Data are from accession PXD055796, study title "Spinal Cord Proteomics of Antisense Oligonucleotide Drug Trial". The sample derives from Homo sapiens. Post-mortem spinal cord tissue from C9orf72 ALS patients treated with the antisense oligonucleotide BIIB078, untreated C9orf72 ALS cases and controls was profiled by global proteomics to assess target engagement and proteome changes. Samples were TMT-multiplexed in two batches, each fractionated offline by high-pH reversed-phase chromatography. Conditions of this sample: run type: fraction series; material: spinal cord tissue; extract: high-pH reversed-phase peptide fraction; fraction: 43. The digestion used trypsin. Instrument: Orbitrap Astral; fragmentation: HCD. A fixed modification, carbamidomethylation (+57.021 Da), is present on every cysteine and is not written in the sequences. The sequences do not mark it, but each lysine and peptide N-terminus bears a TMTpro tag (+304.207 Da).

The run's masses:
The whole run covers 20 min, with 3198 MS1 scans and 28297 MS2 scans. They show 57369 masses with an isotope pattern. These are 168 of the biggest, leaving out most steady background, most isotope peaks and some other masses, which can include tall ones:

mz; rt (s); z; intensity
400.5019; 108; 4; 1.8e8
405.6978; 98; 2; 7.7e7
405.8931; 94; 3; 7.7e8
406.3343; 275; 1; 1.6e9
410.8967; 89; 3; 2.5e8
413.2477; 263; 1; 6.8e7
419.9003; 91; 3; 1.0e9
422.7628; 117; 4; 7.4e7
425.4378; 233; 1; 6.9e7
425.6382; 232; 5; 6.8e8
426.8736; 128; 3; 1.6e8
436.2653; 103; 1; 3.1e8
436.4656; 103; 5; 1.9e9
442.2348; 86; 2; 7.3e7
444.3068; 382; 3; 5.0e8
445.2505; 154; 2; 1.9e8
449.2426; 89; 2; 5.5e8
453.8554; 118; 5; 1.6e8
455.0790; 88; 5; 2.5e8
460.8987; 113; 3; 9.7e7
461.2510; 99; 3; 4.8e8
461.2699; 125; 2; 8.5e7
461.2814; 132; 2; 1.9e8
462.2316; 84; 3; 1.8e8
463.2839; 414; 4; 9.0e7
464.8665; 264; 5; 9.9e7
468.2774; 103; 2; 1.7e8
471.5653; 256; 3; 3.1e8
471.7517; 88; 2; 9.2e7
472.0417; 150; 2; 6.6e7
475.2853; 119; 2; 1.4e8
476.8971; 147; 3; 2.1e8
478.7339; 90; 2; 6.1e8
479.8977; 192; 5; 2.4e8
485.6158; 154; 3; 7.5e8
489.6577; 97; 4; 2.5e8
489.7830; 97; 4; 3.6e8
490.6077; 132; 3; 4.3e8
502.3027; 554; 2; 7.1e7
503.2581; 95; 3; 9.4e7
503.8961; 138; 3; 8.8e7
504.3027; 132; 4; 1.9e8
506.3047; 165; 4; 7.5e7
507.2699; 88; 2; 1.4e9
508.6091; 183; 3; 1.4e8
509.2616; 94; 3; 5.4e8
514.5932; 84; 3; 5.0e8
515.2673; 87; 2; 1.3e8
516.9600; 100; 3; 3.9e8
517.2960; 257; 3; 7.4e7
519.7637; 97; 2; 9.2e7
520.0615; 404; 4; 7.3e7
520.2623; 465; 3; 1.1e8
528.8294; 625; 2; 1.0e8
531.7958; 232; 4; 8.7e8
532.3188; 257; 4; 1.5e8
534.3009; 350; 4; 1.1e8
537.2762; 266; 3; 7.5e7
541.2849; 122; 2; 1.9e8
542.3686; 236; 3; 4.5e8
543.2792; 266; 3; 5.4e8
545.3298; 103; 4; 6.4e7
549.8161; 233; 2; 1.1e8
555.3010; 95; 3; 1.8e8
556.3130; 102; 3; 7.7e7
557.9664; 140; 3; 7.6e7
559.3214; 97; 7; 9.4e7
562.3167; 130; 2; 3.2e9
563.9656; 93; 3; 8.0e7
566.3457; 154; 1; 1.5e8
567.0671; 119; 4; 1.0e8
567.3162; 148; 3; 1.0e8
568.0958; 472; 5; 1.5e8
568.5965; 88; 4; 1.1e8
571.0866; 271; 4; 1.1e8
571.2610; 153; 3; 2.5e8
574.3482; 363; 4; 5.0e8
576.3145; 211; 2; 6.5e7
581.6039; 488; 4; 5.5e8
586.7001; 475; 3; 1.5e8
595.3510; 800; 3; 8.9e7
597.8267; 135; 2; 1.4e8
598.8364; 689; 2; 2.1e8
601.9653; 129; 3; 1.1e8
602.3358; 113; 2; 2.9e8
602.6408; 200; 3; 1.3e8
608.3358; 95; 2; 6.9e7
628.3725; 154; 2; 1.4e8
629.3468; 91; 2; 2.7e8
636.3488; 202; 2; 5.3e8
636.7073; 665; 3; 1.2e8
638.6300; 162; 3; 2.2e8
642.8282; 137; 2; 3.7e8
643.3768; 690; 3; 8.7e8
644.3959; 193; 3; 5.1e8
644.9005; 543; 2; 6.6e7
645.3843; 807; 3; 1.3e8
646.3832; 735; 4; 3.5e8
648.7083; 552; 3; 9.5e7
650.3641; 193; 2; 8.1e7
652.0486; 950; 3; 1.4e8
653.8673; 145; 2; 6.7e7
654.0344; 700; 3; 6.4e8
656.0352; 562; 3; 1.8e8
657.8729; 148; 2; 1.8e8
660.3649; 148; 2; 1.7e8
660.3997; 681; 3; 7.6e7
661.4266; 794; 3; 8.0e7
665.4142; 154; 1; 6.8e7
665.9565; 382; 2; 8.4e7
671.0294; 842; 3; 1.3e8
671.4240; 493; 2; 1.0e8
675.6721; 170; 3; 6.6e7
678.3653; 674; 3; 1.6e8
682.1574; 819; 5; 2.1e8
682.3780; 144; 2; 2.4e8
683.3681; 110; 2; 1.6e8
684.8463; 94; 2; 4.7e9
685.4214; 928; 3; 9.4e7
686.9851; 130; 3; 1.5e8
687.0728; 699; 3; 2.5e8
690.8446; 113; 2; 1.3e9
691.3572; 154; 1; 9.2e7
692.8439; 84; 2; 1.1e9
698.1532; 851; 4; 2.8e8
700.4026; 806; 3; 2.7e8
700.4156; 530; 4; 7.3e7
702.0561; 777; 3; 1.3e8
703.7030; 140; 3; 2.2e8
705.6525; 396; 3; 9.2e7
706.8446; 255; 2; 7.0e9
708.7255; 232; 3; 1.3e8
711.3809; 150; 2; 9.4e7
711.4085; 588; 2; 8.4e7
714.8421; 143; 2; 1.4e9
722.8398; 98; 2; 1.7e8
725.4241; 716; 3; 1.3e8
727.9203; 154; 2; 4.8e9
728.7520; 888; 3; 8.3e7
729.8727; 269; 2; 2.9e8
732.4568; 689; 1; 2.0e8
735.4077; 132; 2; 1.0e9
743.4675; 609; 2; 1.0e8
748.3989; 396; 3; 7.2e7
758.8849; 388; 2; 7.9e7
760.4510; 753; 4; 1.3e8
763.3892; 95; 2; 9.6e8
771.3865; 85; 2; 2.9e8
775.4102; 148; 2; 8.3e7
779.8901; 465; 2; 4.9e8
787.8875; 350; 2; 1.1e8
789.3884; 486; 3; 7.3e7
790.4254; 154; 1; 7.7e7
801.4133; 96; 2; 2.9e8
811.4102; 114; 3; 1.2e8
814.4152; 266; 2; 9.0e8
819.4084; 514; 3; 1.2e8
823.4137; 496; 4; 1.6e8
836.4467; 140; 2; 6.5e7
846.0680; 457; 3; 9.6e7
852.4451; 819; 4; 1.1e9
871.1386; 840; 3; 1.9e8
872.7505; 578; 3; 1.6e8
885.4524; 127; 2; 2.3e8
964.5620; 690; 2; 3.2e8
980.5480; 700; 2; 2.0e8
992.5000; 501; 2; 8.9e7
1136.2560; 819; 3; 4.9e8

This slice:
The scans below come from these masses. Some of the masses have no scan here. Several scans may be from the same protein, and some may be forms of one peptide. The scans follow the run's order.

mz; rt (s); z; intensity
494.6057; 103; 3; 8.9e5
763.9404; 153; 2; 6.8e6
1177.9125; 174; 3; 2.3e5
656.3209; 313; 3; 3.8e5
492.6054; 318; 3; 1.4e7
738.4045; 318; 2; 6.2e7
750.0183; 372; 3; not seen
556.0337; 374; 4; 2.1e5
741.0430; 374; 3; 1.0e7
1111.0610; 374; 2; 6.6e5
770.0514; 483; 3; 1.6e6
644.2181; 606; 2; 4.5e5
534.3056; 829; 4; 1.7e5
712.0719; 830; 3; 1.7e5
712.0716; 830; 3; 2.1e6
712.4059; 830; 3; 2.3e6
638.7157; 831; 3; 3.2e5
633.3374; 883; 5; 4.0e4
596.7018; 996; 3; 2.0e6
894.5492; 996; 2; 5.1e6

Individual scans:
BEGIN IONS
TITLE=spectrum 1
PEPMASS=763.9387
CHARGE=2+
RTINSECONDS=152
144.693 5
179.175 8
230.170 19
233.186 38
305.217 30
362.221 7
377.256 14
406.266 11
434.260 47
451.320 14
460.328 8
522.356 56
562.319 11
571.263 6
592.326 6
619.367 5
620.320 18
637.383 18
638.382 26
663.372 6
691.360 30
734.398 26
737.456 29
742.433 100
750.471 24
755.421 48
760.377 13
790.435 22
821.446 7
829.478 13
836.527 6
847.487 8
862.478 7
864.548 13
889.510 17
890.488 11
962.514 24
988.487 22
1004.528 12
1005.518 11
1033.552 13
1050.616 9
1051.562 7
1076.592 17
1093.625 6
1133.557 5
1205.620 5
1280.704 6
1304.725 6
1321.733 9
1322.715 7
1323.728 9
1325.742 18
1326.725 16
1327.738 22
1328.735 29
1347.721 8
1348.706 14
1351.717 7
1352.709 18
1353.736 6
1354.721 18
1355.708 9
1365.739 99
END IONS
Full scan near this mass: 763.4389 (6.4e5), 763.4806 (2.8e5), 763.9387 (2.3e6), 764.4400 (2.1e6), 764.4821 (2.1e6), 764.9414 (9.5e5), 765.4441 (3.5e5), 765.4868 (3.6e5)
Peak assignments: 451.320 y1 +K, 522.356 y2 +A, 637.383 y3 +D, 750.471 y4 +L, 1093.625 y7 +GER[Deamidated], 434.260 b1 +E, 620.320 b3 +GE, 890.488 b5 +R[Deamidated]L, 1005.518 b6 +D, 619.367 y3-H2O, 1076.592 y7-NH3, 760.377 b4-NH3, 988.487 b6-NH3, 406.266 a1, 592.326 a3, 755.421 p-NH3²⁺, 305.217 whole tag
Peptide call: EGER[Deamidated]LDAK (high)
Source protein: Cytoplasmic FMR1-interacting protein 1 (CYFIP1, Q7L576)

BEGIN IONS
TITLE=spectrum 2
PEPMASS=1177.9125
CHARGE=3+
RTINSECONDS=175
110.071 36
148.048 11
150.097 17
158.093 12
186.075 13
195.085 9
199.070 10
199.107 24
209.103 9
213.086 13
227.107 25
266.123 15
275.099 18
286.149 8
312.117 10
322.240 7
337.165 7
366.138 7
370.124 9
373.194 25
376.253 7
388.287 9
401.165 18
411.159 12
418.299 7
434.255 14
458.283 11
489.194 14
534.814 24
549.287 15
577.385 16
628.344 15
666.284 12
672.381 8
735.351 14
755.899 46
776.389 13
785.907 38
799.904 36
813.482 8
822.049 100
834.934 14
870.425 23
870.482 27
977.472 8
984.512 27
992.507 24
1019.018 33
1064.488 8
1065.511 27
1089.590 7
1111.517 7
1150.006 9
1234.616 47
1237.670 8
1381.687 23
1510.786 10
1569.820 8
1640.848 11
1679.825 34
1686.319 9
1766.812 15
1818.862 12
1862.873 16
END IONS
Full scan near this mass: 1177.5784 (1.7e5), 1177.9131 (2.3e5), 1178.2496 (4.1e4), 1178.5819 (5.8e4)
Peak assignments: 977.472 y11, 1064.488 y12 +S, 1862.873 y20, 434.255 b1 +E, 549.287 b2 +D, 534.814 b4²⁺ +KS, 1510.786 b8, 755.899 b8²⁺, 834.934 b10²⁺ +SA, 984.512 b13²⁺ +PTT, 158.093 y1-NH3, 1019.018 b14-H2O²⁺, 401.165 int. SPSE
Peptide call: EDKSPSEESAPTTSPESVSGSVPSSGSSGR isolated at M+1 (high)
Source protein: UV excision repair protein RAD23 homolog A (RAD23A, P54725)

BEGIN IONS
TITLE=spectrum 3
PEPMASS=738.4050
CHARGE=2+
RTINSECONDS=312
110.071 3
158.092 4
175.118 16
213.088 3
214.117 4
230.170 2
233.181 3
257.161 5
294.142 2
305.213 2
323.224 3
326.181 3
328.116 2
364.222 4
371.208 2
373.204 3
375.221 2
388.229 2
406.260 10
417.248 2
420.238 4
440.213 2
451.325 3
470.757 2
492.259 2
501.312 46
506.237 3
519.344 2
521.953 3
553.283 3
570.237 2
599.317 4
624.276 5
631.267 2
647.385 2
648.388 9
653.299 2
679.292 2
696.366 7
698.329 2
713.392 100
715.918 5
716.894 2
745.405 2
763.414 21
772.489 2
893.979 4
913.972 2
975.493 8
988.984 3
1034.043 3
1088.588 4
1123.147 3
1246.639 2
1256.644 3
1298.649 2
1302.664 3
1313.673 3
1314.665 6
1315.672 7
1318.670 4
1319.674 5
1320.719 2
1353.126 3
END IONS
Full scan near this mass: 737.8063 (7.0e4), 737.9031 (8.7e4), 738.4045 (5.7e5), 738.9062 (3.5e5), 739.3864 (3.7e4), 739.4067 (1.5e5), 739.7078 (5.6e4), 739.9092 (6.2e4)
Peak assignments: 175.118 y1 +R, 388.229 y3 +NV, 501.312 y4 +L, 713.392 y6 +PD, 406.260 b1 +T, 519.344 b2 +L, 648.388 b3 +E, 763.414 b4 +D, 975.493 b6 +PD, 158.092 y1-NH3, 257.161 y2-NH3, 599.317 y5-NH3, 696.366 y6-NH3, 745.405 b4-H2O, 213.088 int. DP, 214.117 int. NV, 440.213 int. PDLN, 305.213 whole tag
Peptide call: TLEDPDLNVR (very high)
Source protein: Cullin-associated NEDD8-dissociated protein 1 (CAND1, Q86VP6)

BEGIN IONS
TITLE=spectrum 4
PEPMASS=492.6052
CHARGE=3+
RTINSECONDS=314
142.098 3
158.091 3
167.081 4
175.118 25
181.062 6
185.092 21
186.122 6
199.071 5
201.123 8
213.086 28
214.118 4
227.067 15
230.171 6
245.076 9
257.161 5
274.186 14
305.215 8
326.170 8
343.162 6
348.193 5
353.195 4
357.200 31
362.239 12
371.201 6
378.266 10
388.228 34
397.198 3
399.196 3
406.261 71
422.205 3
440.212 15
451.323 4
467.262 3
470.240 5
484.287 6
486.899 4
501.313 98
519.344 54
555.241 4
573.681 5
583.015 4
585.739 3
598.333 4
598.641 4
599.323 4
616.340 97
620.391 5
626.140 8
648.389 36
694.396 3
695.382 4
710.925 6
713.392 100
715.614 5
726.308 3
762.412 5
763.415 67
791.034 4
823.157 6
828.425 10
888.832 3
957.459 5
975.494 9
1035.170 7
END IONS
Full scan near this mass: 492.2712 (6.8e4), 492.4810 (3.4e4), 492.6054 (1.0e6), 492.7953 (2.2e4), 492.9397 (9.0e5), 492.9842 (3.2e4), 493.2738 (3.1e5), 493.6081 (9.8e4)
The same neutral mass as scan 3, at another charge and at about the same time. Shared peaks include that scan's b2, b3, b4, b6, y1, y3, y4 and y6.
Peak assignments: 175.118 y1 +R, 274.186 y2 +V, 388.228 y3 +N, 501.313 y4 +L, 616.340 y5 +D, 713.392 y6 +P, 357.200 y6²⁺, 828.425 y7 +D, 957.459 y8 +E, 406.261 b1 +T, 519.344 b2 +L, 648.389 b3 +E, 763.415 b4 +D, 975.494 b6 +PD, 158.091 y1-NH3, 257.161 y2-NH3, 371.201 y3-NH3, 484.287 y4-NH3, 598.333 y5-H2O, 695.382 y6-H2O, 348.193 y6-H2O²⁺, 378.266 a1, 620.391 a3, 185.092 int. DP-CO, 186.122 int. NV-CO, 213.086 int. DP, 214.118 int. NV, 227.067 int. ED-H2O, 245.076 int. ED, 326.170 int. PDL, 343.162 int. DLN, 440.212 int. PDLN, 305.215 whole tag
Peptide call: TLEDPDLNVR (very high)
Source protein: Cullin-associated NEDD8-dissociated protein 1 (CAND1, Q86VP6)

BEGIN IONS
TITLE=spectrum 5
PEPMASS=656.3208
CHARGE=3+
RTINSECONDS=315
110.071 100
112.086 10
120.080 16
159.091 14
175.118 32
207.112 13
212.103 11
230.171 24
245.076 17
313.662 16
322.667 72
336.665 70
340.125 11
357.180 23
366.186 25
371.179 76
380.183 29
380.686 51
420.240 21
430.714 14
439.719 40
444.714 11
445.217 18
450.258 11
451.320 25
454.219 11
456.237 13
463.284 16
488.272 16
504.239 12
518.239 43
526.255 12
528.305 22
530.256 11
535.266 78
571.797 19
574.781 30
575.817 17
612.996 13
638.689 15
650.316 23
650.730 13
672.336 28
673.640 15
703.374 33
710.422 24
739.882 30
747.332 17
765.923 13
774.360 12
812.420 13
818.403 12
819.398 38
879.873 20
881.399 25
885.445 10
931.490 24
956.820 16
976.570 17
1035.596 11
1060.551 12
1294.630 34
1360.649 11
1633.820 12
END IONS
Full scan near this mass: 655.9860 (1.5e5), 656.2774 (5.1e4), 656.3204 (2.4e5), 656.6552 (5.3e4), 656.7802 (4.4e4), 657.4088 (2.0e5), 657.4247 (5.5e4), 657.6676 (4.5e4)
Peak assignments: 175.118 y1 +R, 703.374 y6, 818.403 y7 +D, 931.490 y8 +L, 1294.630 y11 +SFE, 420.240 b1 +D, 535.266 b2 +D, 672.336 b3 +H, 336.665 b3²⁺, 380.183 b4²⁺ +S, 518.239 b6²⁺ +FE, 574.781 b7²⁺ +L, 747.332 b10²⁺ +DET, 371.179 b4-H2O²⁺, 444.714 b5-H2O²⁺, 650.316 p-NH3³⁺, 245.076 int. DE, 340.125 int. DHS, 110.071 immonium H, 112.086 immonium R-NH3, 120.080 immonium F, 380.686 b4²⁺ M+1, 445.217 b5-H2O²⁺ M+1
Peptide call: DDHSFELDETALNR isolated at M+1 (very high)
Source protein: Atlastin-1 (ATL1, Q8WXF7)

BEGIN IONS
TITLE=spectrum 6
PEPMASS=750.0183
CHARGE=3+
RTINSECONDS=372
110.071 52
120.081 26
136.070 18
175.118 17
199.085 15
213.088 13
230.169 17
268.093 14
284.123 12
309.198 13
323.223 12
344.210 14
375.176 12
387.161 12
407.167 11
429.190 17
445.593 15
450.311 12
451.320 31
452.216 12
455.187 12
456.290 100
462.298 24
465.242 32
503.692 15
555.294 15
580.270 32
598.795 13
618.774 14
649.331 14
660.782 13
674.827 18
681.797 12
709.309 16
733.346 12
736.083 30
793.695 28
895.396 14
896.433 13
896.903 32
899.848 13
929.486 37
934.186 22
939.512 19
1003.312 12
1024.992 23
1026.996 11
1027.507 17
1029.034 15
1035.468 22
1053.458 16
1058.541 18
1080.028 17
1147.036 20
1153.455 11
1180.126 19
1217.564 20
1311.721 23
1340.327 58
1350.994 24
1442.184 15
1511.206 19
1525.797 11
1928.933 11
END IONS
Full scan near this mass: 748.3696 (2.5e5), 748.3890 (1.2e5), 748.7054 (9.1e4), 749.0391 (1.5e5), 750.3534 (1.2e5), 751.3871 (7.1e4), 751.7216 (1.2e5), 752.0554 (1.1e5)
Peak assignments: 175.118 y1 +R, 456.290 y4 +PAL, 929.486 y8, 1058.541 y9 +E, 465.242 b1 +C, 580.270 b2 +D, 895.396 b4 +WE, 1053.458 b6 +TG, 733.346 y13-NH3²⁺, 1035.468 b6-H2O, 284.123 int. DPA, 110.071 immonium H, 120.081 immonium F
Peptide call: CDWETGHEPFNDPALR (very high)
Source protein: Cytoplasmic FMR1-interacting protein 1 (CYFIP1, Q7L576)

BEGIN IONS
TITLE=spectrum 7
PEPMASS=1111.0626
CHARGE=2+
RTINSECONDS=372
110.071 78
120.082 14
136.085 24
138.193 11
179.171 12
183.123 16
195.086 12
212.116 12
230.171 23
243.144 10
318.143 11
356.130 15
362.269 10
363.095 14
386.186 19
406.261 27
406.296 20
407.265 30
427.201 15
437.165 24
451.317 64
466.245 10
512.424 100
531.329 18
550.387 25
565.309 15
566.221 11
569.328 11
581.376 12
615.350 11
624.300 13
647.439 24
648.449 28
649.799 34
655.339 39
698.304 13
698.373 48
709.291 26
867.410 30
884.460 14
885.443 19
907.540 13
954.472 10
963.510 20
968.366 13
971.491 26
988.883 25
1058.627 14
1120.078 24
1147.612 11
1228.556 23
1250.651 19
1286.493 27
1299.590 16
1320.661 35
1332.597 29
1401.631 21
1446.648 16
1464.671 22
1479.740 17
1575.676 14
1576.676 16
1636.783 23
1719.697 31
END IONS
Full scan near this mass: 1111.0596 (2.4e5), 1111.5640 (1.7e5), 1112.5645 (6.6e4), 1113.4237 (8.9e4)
Peak assignments: 451.317 y1 +K, 550.387 y2 +V, 647.439 y3 +P, 1250.651 y8, 406.261 b1 +T, 569.328 b2 +Y, 698.373 b3 +E, 884.460 b4 +W, 971.491 b5 +S, 1320.661 y9-NH3
Peptide call: TYEWSSEEEEPVK (very high)
Source protein: Atlastin-1 (ATL1, Q8WXF7)

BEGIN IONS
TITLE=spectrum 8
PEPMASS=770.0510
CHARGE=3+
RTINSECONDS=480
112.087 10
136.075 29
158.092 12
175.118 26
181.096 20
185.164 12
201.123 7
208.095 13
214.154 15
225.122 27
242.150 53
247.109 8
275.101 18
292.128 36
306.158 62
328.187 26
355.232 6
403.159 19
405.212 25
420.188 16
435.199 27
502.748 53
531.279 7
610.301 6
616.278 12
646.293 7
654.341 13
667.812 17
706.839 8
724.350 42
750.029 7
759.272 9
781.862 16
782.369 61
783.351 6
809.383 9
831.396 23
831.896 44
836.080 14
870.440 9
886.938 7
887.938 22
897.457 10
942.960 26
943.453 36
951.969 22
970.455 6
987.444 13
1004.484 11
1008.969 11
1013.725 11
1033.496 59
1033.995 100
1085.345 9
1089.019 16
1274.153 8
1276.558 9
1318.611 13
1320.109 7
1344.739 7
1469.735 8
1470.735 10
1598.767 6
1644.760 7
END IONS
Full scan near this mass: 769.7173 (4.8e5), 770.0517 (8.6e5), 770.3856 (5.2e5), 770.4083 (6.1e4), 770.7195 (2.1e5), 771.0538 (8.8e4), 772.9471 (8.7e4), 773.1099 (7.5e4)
Peak assignments: nothing assigned
Peptide call: unidentified

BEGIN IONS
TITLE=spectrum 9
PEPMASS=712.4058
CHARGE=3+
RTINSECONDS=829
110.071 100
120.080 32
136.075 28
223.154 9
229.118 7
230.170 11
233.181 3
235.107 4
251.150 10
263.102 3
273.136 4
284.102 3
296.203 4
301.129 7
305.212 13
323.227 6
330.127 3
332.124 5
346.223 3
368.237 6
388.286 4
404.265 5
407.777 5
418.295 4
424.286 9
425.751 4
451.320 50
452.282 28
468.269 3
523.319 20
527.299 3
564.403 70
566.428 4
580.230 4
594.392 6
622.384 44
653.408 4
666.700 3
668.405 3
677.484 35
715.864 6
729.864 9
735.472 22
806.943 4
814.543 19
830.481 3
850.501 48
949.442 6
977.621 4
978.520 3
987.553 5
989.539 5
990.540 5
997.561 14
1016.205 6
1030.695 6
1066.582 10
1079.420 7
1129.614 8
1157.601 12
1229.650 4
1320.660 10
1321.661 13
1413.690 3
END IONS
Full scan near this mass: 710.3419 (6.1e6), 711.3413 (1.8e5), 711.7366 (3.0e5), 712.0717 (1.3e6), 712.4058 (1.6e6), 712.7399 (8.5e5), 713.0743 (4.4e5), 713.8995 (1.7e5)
Peak assignments: 451.320 y1 +K, 564.403 y2 +L, 677.484 y3 +L, 814.543 y4 +H, 407.777 y4²⁺, 977.621 y5 +Y, 452.282 b1 +F, 523.319 b2 +A, 622.384 b3 +V, 735.472 b4 +L, 850.501 b5 +D, 997.561 b6 +F, 1157.601 b7 +C, 1320.660 b8 +Y, 424.286 a1, 594.392 a3, 223.154 int. HL-CO, 229.118 int. LD, 235.107 int. DF-CO, 251.150 int. HL, 263.102 int. DF, 273.136 int. YH-CO, 301.129 int. YH, 527.299 int. YHLL, 110.071 immonium H, 120.080 immonium F, 136.075 immonium Y, 305.212 whole tag, 1321.661 b8 M+1
Peptide call: FAVLDFCYHLLK isolated at M+1 (very high)
Source protein: Cytoplasmic FMR1-interacting protein 1 (CYFIP1, Q7L576)

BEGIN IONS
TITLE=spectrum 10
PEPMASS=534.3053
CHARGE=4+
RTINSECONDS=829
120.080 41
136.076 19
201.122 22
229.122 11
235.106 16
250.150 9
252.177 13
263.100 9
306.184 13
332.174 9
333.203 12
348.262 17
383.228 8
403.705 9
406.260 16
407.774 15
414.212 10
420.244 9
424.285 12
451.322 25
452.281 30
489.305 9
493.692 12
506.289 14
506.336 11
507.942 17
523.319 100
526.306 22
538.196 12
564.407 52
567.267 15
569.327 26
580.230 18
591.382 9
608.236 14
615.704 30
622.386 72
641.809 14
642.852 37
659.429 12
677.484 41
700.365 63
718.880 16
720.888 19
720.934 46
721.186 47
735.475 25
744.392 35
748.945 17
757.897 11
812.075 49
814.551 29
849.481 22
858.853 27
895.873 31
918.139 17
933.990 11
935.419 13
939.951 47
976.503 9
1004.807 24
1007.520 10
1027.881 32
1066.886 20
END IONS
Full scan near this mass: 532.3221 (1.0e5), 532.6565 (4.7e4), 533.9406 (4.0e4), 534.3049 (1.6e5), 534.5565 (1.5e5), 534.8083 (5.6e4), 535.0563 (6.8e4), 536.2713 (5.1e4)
Peak assignments: 451.322 y1 +K, 564.407 y2 +L, 677.484 y3 +L, 814.551 y4 +H, 407.774 y4²⁺, 489.305 y5²⁺ +Y, 569.327 y6²⁺ +C, 642.852 y7²⁺ +F, 700.365 y8²⁺ +D, 452.281 b1 +F, 523.319 b2 +A, 622.386 b3 +V, 735.475 b4 +L, 424.285 a1, 235.106 int. DF-CO, 263.100 int. DF, 414.212 int. YHL, 120.080 immonium F, 136.076 immonium Y
Peptide call: FAVLDFCYHLLK (very high)
Source protein: Cytoplasmic FMR1-interacting protein 1 (CYFIP1, Q7L576)

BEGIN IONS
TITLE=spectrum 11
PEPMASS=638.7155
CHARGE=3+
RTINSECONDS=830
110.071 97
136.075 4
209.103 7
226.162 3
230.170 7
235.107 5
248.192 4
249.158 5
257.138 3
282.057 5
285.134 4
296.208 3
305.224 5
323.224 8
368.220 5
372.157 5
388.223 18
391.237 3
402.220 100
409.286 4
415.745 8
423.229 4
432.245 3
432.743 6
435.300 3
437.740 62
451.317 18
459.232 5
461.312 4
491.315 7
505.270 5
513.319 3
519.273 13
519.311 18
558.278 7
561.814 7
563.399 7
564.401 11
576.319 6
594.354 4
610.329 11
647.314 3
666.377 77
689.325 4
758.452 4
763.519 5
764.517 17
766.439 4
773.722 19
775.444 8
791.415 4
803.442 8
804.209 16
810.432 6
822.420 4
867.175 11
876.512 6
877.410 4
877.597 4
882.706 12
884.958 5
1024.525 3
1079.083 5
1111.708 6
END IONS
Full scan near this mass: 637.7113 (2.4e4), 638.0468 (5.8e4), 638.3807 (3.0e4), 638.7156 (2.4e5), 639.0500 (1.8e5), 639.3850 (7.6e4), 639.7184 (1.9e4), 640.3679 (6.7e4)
Peak assignments: 451.317 y1 +K, 226.162 y1²⁺, 564.401 y2 +L, 764.517 y4 +SL, 877.597 y5 +L, 1111.708 y7 +AY, 519.311 b2 +DV, 666.377 b3 +F, 803.442 b4 +H, 402.220 b4²⁺, 437.740 b5²⁺ +A, 519.273 b6²⁺ +Y, 610.329 b8-H2O²⁺, 491.315 a2, 775.444 a4, 209.103 int. HA, 235.107 int. AY, 257.138 int. FH-CO, 285.134 int. FH, 110.071 immonium H, 136.075 immonium Y
Peptide call: DVFHAYLSLLK (very high)
Source protein: Cullin-associated NEDD8-dissociated protein 1 (CAND1, Q86VP6)

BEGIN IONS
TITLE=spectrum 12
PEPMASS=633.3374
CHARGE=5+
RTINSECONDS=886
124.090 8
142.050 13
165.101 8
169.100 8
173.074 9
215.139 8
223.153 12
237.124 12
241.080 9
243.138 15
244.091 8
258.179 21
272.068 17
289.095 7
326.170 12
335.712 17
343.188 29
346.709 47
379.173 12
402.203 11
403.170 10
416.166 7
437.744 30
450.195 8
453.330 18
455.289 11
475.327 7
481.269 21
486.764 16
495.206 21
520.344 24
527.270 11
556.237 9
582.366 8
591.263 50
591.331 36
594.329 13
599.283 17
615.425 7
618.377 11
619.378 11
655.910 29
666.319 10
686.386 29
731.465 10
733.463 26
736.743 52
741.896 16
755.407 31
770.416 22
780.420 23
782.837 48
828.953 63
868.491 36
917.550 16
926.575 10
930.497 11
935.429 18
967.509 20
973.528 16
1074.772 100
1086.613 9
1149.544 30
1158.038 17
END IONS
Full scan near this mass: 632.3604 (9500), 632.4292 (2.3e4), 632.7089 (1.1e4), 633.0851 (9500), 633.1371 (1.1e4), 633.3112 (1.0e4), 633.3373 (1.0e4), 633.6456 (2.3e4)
Peak assignments: 591.263 y5, 1149.544 y10, 486.764 b6²⁺, 828.953 b13²⁺, 770.416 b12-H2O²⁺
Peptide call: IVGCTHITAQTAVLIETLCALGAQCR isolated at M+2 (low)
Source protein: S-adenosylhomocysteine hydrolase-like protein 1 (AHCYL1, O43865), if the peptide is right

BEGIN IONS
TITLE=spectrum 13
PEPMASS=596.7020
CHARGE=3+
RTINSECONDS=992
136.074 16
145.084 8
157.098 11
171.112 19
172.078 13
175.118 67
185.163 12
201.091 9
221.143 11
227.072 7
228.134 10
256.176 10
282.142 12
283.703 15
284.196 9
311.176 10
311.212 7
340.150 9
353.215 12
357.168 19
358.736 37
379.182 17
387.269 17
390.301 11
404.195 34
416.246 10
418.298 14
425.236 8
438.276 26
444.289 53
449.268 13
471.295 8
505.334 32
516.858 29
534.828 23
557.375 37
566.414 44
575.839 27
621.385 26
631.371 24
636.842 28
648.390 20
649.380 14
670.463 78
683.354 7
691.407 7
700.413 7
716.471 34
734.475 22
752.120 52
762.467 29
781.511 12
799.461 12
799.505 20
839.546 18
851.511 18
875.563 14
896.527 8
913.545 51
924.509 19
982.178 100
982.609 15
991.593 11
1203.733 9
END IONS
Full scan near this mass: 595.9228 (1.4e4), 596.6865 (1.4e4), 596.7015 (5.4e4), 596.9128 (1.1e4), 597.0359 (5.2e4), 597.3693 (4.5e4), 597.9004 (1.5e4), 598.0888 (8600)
Peak assignments: 175.118 y1 +R, 387.269 y3 +LV, 444.289 y4 +G, 557.375 y5 +I, 670.463 y6 +L, 799.505 y7 +E, 913.545 y8 +N, 418.298 b1 +I, 505.334 b2 +S, 649.380 b4 +GS, 762.467 b5 +I, 875.563 b6 +L, 256.176 y2-H2O, 896.527 y8-NH3, 631.371 b4-H2O, 390.301 a1, 621.385 a4, 734.475 a5, 284.196 int. LIG
Peptide call: ISGSILNELIGLVR (very high)
Source protein: Cullin-associated NEDD8-dissociated protein 1 (CAND1, Q86VP6)

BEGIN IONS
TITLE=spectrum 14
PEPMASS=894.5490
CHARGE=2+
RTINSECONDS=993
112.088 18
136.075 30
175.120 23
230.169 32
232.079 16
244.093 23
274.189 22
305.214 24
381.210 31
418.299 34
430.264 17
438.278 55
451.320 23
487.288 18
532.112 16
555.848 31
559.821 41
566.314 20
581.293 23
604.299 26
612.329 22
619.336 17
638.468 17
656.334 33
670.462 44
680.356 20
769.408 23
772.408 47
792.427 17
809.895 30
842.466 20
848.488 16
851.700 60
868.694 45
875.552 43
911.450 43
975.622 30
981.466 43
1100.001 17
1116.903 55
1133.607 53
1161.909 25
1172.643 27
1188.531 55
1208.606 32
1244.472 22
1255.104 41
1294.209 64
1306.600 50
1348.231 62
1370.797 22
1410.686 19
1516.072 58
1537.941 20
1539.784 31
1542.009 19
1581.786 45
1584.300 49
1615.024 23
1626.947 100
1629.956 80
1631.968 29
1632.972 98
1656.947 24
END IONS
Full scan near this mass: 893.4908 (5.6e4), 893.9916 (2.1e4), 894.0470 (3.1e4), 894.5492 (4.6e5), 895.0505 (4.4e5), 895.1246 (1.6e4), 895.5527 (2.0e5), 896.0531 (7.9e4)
The same neutral mass as scan 13, at another charge and at about the same time. The peaks in common include scan 13's b1, b6, y1 and y6.
Peak assignments: 175.120 y1 +R, 274.189 y2 +V, 670.462 y6, 1370.797 y13, 418.299 b1 +I, 875.552 b6, 112.088 immonium R-NH3, 305.214 whole tag
Peptide call: ISGSILNELIGLVR (high)
Source protein: Cullin-associated NEDD8-dissociated protein 1 (CAND1, Q86VP6)

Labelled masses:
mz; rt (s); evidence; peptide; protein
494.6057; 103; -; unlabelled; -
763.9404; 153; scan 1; EGER[Deamidated]LDAK; CYFIP1
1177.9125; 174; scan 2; EDKSPSEESAPTTSPESVSGSVPSSGSSGR isolated at M+1; RAD23A
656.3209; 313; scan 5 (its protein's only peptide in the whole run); DDHSFELDETALNR isolated at M+1; ATL1 (rests on one peptide)
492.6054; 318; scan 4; TLEDPDLNVR; CAND1
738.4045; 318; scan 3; TLEDPDLNVR; CAND1
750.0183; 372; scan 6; CDWETGHEPFNDPALR; CYFIP1
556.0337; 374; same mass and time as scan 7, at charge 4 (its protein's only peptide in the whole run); TYEWSSEEEEPVK; ATL1 (rests on one peptide)
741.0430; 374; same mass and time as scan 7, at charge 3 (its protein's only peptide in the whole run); TYEWSSEEEEPVK; ATL1 (rests on one peptide)
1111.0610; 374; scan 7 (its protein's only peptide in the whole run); TYEWSSEEEEPVK; ATL1 (rests on one peptide)
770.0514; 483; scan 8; unlabelled; -
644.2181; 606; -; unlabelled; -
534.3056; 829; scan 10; FAVLDFCYHLLK; CYFIP1
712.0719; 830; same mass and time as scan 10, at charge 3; FAVLDFCYHLLK; CYFIP1
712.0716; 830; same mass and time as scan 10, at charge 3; FAVLDFCYHLLK; CYFIP1
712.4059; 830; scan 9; FAVLDFCYHLLK isolated at M+1; CYFIP1
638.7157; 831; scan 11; DVFHAYLSLLK; CAND1
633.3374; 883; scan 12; IVGCTHITAQTAVLIETLCALGAQCR isolated at M+2 (uncertain); AHCYL1, if the peptide is right
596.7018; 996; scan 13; ISGSILNELIGLVR; CAND1
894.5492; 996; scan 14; ISGSILNELIGLVR; CAND1

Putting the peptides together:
- Scans 1, 6, 9 and 10: 3 peptides of Cytoplasmic FMR1-interacting protein 1 (CYFIP1, Q7L576). These scans cover residues 519-534, 1039-1046 and 1174-1185 of its 1253 residues.
- Scans 3, 4, 11, 13 and 14: 3 peptides of Cullin-associated NEDD8-dissociated protein 1 (CAND1, Q86VP6). These scans cover residues 393-403, 730-743 and 1014-1023 of its 1230 residues.
- Scans 5 and 7: 2 peptides of Atlastin-1 (ATL1, Q8WXF7). These scans cover residues 18-30 and 42-55 of its 558 residues.